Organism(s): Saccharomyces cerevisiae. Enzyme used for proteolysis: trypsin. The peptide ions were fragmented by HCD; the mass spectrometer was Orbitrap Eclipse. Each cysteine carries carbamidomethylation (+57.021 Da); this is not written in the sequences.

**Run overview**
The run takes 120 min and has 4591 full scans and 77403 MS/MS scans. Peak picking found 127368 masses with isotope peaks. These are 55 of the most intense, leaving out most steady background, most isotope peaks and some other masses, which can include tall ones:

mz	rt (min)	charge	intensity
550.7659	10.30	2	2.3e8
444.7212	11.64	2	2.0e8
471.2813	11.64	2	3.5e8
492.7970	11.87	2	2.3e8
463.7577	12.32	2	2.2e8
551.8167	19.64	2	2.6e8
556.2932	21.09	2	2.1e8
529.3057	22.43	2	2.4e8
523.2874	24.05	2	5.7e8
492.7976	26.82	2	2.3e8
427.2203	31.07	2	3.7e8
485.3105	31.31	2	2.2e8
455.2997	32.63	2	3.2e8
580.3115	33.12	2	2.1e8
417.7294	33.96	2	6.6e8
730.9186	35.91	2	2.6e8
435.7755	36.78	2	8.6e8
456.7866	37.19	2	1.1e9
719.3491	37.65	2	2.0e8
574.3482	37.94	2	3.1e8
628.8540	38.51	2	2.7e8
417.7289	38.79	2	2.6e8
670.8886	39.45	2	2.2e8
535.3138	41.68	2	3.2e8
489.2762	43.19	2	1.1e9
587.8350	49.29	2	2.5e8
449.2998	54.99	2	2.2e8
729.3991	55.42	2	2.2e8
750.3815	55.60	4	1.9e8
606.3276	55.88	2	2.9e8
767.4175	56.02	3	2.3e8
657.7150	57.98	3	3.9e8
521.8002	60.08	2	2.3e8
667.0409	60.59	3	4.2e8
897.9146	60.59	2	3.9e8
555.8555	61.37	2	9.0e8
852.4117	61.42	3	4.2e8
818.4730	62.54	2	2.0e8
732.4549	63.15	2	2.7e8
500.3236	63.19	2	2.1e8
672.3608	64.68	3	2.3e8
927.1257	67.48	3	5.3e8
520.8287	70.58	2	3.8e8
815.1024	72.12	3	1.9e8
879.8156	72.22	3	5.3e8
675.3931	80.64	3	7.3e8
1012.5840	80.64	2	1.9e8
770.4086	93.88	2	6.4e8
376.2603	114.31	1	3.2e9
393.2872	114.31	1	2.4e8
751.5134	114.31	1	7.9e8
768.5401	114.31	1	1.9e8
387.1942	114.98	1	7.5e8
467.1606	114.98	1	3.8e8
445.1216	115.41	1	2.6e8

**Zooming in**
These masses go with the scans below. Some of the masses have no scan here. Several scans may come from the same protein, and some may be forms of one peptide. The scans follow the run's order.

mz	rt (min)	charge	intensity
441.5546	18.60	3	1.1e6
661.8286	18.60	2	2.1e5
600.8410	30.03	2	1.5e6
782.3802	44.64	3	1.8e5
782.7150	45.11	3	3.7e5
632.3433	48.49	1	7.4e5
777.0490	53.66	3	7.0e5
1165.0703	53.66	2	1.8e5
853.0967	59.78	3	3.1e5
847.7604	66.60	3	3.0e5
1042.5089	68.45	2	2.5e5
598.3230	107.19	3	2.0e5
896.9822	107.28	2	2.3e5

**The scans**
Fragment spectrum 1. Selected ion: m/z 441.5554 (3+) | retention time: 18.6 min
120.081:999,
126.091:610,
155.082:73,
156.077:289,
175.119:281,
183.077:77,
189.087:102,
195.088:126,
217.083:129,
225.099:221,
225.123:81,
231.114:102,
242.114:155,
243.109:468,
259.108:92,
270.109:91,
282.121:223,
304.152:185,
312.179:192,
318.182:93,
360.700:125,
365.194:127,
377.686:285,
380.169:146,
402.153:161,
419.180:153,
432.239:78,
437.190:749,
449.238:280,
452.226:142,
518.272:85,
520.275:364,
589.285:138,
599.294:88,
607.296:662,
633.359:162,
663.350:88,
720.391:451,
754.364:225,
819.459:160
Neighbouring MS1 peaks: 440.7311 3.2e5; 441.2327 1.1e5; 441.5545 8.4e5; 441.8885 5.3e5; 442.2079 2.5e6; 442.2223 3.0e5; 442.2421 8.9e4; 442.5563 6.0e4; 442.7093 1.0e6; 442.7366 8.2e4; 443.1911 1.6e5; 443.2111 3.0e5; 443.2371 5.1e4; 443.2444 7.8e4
Candidate peptides:
#1 (ac)-GTSSEVSLAHHR	99%
From: Protein SPA2 (SPA2, P23201)
Identified fragments: [(175.12, "y1"), (183.08, "b2-H2O"), (225.12, "y3++"), (270.11, "b3-H2O"), (312.18, "y2"), (360.70, "y6++"), (449.24, "y3"), (518.27, "y9++"), (520.28, "y4"), (633.36, "y5"), (720.39, "y6"), (819.46, "y7")]

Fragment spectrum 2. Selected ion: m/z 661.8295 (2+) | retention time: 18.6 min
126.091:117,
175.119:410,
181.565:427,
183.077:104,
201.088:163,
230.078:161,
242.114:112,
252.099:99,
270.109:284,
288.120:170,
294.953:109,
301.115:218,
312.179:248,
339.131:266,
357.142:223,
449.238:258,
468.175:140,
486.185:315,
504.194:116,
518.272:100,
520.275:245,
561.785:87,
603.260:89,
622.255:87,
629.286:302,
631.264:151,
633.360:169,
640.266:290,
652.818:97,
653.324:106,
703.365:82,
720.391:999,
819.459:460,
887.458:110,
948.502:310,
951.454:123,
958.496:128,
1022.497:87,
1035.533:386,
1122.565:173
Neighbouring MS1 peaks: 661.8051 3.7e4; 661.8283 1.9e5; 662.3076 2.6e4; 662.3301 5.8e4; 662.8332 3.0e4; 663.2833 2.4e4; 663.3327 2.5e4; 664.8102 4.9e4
The same neutral mass as scan 1, at another charge and at about the same time. Shared peaks include scan 1's y1, y2, y3, y4, y5, y6, y7 and y9++.
Candidate peptides:
#1 (ac)-GTSSEVSLAHHR	99%
From: Protein SPA2 (SPA2, P23201)
Identified fragments: [(175.12, "y1"), (183.08, "b2-H2O"), (201.09, "b2"), (270.11, "b3-H2O"), (288.12, "b3"), (312.18, "y2"), (357.14, "b4-H2O"), (449.24, "y3"), (486.19, "b5-H2O"), (504.19, "b5"), (518.27, "y9++"), (520.28, "y4"), (561.79, "y10++"), (603.26, "b6"), (633.36, "y5"), (652.82, "p-H2O++"), (653.32, "p-H2O++ isotope"), (703.37, "y6-NH3"), (720.39, "y6"), (819.46, "y7"), (948.50, "y8"), (1035.53, "y9"), (1122.57, "y10")]

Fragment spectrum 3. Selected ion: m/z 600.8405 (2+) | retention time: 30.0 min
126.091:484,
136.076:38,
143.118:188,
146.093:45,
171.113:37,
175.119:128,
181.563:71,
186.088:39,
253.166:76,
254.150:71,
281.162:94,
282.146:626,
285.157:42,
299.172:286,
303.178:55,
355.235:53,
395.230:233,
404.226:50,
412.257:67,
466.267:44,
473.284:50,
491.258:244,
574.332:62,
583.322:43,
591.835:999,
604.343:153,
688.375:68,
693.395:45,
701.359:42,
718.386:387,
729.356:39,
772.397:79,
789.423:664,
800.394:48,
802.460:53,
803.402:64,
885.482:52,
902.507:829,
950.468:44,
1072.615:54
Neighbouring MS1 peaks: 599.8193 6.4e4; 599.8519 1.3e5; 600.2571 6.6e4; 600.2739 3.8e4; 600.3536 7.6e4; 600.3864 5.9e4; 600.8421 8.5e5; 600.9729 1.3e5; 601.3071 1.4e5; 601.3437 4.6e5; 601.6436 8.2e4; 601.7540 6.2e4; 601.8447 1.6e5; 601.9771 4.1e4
Candidate peptides:
#1 QK(ac)LANLSQTR	99%
From: Protein SPA2 (SPA2, P23201)
Identified fragments: [(126.09, "Imm-K(ac)-NH3"), (143.12, "Imm-K(ac)"), (175.12, "y1"), (186.09, "int. AN"), (281.16, "b2-H2O"), (282.15, "b2-NH3"), (299.17, "b2"), (355.24, "int. K(ac)LA"), (395.23, "b3-NH3"), (404.23, "y3"), (412.26, "b3"), (466.27, "b4-NH3"), (491.26, "y4"), (591.84, "p-H2O++"), (604.34, "y5"), (693.40, "b6-NH3"), (701.36, "y6-NH3"), (718.39, "y6"), (772.40, "y7-NH3"), (789.42, "y7"), (885.48, "y8-NH3"), (902.51, "y8"), (1072.62, "y9")]

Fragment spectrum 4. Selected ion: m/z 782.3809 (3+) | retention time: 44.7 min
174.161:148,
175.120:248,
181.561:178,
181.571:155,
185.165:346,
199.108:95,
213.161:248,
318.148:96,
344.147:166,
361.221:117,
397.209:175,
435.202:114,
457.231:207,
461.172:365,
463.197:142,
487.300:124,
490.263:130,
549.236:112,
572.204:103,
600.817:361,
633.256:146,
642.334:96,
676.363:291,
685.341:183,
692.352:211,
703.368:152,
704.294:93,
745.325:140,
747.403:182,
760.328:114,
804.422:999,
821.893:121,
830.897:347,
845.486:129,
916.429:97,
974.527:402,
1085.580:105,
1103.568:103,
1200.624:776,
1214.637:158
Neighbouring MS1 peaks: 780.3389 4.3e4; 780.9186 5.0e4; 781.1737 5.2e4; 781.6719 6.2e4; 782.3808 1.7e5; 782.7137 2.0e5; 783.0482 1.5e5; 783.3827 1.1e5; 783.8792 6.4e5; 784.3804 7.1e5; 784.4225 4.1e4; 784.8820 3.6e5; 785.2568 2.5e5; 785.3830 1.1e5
Candidate peptides:
#1 LVEDVEPSEM(ox)PEK(ac)GASVESVR	99%
From: Protein SPA2 (SPA2, P23201)
Identified fragments: [(175.12, "y1"), (185.17, "a2"), (213.16, "b2"), (344.15, "int. VED"), (361.22, "y3"), (397.21, "int. PEK(ac)"), (457.23, "b4"), (461.17, "int. PSEM(ox)"), (490.26, "y4"), (600.82, "y11++"), (676.36, "y6"), (685.34, "b6"), (747.40, "y7"), (804.42, "y8"), (821.89, "y15-H2O++"), (830.90, "y15++"), (974.53, "y9"), (1103.57, "y10"), (1200.62, "y11")]

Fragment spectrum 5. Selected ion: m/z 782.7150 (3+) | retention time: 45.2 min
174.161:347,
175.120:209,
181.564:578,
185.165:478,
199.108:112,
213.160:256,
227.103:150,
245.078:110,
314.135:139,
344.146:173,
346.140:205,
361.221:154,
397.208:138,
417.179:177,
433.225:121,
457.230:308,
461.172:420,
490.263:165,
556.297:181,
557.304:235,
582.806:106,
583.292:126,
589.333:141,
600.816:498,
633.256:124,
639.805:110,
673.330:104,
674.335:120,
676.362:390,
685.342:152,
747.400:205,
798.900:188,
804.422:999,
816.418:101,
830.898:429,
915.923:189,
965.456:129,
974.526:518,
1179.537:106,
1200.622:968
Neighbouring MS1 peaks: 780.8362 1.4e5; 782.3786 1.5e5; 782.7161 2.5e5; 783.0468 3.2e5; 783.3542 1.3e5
Candidate peptides:
#1 LVEDVEPSEM(ox)PEK(ac)GASVESVR at M+1	99%
From: Protein SPA2 (SPA2, P23201)
Identified fragments: [(175.12, "y1"), (185.17, "a2"), (199.11, "int. EP-CO"), (213.16, "b2"), (227.10, "int. EP"), (245.08, "int. ED"), (314.14, "int. EPS"), (344.15, "int. VED"), (361.22, "y3"), (397.21, "int. PEK(ac)"), (457.23, "b4"), (461.17, "int. PSEM(ox)"), (490.26, "y4"), (556.30, "b5"), (557.30, "b5 isotope"), (589.33, "y5"), (600.82, "y11++"), (674.34, "y12++"), (676.36, "y6"), (685.34, "b6"), (747.40, "y7"), (798.90, "y15-CH4SO++"), (804.42, "y8"), (830.90, "y15++"), (974.53, "y9"), (1200.62, "y11")]

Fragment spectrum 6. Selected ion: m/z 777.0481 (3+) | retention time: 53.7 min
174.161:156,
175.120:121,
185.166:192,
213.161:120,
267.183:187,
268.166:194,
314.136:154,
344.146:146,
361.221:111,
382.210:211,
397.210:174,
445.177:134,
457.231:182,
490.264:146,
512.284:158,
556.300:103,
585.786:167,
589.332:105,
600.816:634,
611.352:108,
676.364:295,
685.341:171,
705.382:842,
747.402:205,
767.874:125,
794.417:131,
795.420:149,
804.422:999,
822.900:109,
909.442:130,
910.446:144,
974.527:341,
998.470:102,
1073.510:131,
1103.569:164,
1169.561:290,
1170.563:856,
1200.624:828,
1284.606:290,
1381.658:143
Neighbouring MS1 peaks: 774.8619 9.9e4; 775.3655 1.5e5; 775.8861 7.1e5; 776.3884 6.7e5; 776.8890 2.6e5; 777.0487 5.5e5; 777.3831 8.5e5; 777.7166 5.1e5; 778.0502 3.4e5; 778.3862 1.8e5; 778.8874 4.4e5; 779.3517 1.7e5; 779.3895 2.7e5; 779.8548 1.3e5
Against scan 4, the neutral mass is about 16.00 Da lighter. Recurring here: scan 4's y4, y6, y7, y8, y9, y10, y11 and y11++. Moved by the same mass, divided by the ion's charge: scan 4's y15++ to 822.90.
Candidate peptides:
#1 LVEDVEPSEMPEK(ac)GASVESVR	99%
From: Protein SPA2 (SPA2, P23201)
Identified fragments: [(175.12, "y1"), (185.17, "a2"), (213.16, "b2"), (314.14, "int. EPS"), (344.15, "int. VED"), (361.22, "y3"), (397.21, "int. PEK(ac)"), (445.18, "int. PSEM"), (457.23, "b4"), (490.26, "y4"), (556.30, "b5"), (589.33, "y5"), (600.82, "y11++"), (676.36, "y6"), (685.34, "b6"), (747.40, "y7"), (804.42, "y8"), (822.90, "y15++"), (974.53, "y9"), (998.47, "b9"), (1103.57, "y10"), (1200.62, "y11")]

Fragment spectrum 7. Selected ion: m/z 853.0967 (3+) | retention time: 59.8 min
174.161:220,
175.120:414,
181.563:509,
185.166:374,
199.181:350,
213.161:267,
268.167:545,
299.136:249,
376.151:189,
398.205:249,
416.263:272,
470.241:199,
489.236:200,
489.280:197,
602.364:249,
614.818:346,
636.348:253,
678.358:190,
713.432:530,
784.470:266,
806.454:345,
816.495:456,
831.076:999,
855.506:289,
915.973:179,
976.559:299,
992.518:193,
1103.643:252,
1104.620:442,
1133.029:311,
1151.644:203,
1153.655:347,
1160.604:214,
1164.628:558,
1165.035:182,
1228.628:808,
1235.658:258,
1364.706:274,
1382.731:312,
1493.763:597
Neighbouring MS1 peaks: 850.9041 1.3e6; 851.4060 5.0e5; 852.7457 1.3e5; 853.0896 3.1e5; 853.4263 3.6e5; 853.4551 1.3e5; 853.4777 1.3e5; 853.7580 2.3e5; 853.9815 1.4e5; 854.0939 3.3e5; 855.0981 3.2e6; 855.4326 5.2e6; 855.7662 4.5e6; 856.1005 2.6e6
Candidate peptides: unassigned

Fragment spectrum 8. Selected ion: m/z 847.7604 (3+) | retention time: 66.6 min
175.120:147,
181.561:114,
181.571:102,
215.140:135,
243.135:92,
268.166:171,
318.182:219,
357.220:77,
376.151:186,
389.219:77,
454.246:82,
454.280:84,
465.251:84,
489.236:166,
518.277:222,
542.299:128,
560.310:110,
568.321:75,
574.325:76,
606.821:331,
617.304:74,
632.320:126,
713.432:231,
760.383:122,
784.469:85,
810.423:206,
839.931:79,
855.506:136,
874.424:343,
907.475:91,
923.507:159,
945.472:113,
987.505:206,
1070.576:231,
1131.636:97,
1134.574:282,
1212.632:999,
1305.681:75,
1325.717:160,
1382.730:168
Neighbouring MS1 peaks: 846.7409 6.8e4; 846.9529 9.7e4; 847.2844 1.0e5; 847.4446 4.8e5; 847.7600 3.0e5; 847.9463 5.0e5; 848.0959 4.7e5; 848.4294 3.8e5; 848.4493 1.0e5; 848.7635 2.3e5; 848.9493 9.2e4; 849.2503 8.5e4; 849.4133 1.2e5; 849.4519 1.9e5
Candidate peptides:
#1 IGEDANQPDYLLPK(ac)ANFHMK(ac)R	40%
From: Protein SPA2 (SPA2, P23201), if the peptide is right
Identified fragments: [(175.12, "y1"), (376.15, "int. PDY"), (489.24, "int. PDYL"), (606.82, "y9++"), (907.48, "y14++"), (945.47, "y7"), (1212.63, "y9"), (1325.72, "y10")]

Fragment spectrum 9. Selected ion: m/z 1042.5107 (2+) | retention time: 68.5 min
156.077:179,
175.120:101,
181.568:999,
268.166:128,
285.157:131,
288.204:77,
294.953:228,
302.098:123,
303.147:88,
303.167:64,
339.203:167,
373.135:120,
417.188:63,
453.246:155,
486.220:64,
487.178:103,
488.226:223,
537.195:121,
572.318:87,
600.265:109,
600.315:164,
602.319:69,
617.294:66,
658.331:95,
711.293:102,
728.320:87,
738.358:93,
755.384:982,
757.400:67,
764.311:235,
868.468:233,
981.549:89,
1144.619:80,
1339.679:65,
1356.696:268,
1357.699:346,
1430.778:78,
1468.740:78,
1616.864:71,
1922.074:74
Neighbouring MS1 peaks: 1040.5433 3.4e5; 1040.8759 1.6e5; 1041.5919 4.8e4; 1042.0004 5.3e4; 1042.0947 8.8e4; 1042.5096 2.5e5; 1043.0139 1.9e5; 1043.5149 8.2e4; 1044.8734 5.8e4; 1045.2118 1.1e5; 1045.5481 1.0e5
Candidate peptides:
#1 IGEDANQPDYLLPK(ac)ANFH	99%
From: Protein SPA2 (SPA2, P23201)
Identified fragments: [(156.08, "y1"), (268.17, "int. PK(ac)"), (302.10, "int. GED"), (303.15, "y2"), (339.20, "int. PK(ac)A"), (373.14, "int. GEDA"), (417.19, "y3"), (453.25, "int. PK(ac)AN"), (486.22, "b5"), (488.23, "y4"), (600.27, "b6"), (600.32, "int. PK(ac)ANF"), (602.32, "int. PDYLL"), (658.33, "y5"), (711.29, "b7-NH3"), (728.32, "b7"), (738.36, "y6-NH3"), (755.38, "y6"), (868.47, "y7"), (981.55, "y8"), (1144.62, "y9"), (1339.68, "y11-NH3"), (1356.70, "y11"), (1357.70, "y11 isotope")]

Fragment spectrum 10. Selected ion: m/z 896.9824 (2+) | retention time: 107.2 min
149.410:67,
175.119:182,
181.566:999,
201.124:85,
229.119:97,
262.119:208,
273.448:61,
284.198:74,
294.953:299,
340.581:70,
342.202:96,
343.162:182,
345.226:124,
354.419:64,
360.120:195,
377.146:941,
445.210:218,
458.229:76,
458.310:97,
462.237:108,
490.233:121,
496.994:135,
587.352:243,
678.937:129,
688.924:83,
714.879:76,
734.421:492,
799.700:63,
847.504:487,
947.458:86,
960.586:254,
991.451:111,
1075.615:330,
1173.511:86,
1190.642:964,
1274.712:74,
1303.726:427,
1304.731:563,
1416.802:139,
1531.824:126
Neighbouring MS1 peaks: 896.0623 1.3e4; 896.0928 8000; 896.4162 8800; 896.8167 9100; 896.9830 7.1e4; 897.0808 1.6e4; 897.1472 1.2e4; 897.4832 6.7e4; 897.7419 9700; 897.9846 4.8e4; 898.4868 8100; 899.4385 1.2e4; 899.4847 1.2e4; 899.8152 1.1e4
Candidate peptides:
#1 FNDLLDDILFEIK(ac)R	99%
From: Protein SPA2 (SPA2, P23201)
Identified fragments: [(175.12, "y1"), (201.12, "int. DL-CO"), (229.12, "int. DL"), (262.12, "b2"), (284.20, "int. IK(ac)"), (342.20, "int. DLL"), (343.16, "int. NDL"), (345.23, "y2"), (360.12, "b3-NH3"), (377.15, "b3"), (458.31, "y3"), (462.24, "a4"), (490.23, "b4"), (587.35, "y4"), (734.42, "y5"), (847.50, "y6"), (960.59, "y7"), (1075.62, "y8"), (1190.64, "y9"), (1303.73, "y10"), (1304.73, "y10 isotope"), (1416.80, "y11"), (1531.82, "y12")]

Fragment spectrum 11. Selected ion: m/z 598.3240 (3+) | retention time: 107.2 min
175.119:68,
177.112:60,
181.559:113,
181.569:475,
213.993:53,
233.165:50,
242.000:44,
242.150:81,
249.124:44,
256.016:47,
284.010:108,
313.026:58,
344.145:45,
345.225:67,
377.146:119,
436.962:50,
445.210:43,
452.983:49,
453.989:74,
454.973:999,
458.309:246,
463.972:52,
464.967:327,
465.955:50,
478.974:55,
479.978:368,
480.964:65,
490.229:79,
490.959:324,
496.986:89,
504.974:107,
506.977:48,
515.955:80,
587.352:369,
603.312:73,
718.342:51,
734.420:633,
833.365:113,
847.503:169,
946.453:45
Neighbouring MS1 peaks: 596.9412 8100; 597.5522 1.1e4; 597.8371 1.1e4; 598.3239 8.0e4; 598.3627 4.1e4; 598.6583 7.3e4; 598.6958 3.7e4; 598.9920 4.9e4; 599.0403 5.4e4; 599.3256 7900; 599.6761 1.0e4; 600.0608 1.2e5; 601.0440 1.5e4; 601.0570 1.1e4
The same neutral mass as scan 10, in a different charge state and at about the same time. Shared peaks include that scan's b3, b4, y1, y2, y3, y4, y5 and y6.
Candidate peptides:
#1 FNDLLDDILFEIK(ac)R	99%
From: Protein SPA2 (SPA2, P23201)
Identified fragments: [(175.12, "y1"), (344.15, "int. LDD"), (345.23, "y2"), (377.15, "b3"), (458.31, "y3"), (490.23, "b4"), (587.35, "y4"), (603.31, "b5"), (718.34, "b6"), (734.42, "y5"), (833.37, "b7"), (847.50, "y6"), (946.45, "b8")]

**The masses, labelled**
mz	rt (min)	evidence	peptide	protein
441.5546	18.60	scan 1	(ac)-GTSSEVSLAHHR	SPA2
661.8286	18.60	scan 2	(ac)-GTSSEVSLAHHR	SPA2
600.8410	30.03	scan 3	QK(ac)LANLSQTR	SPA2
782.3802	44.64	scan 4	LVEDVEPSEM(ox)PEK(ac)GASVESVR	SPA2
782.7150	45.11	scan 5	LVEDVEPSEM(ox)PEK(ac)GASVESVR at M+1	SPA2
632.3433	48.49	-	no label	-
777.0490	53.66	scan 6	LVEDVEPSEMPEK(ac)GASVESVR	SPA2
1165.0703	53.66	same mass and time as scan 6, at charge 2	LVEDVEPSEMPEK(ac)GASVESVR	SPA2
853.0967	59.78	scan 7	no label	-
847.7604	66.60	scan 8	IGEDANQPDYLLPK(ac)ANFHMK(ac)R (only a guess)	SPA2, if the peptide is right
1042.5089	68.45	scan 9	IGEDANQPDYLLPK(ac)ANFH	SPA2
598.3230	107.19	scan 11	FNDLLDDILFEIK(ac)R	SPA2
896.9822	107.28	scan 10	FNDLLDDILFEIK(ac)R	SPA2

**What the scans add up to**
- Scans 1, 2, 3, 4, 5, 6, 9, 10 and 11: 5 peptides of Protein SPA2 (SPA2, P23201). These scans cover residues 2-13, 71-88, 96-119 and 850-870 of its 1466 residues. Scan 8 may belong here too.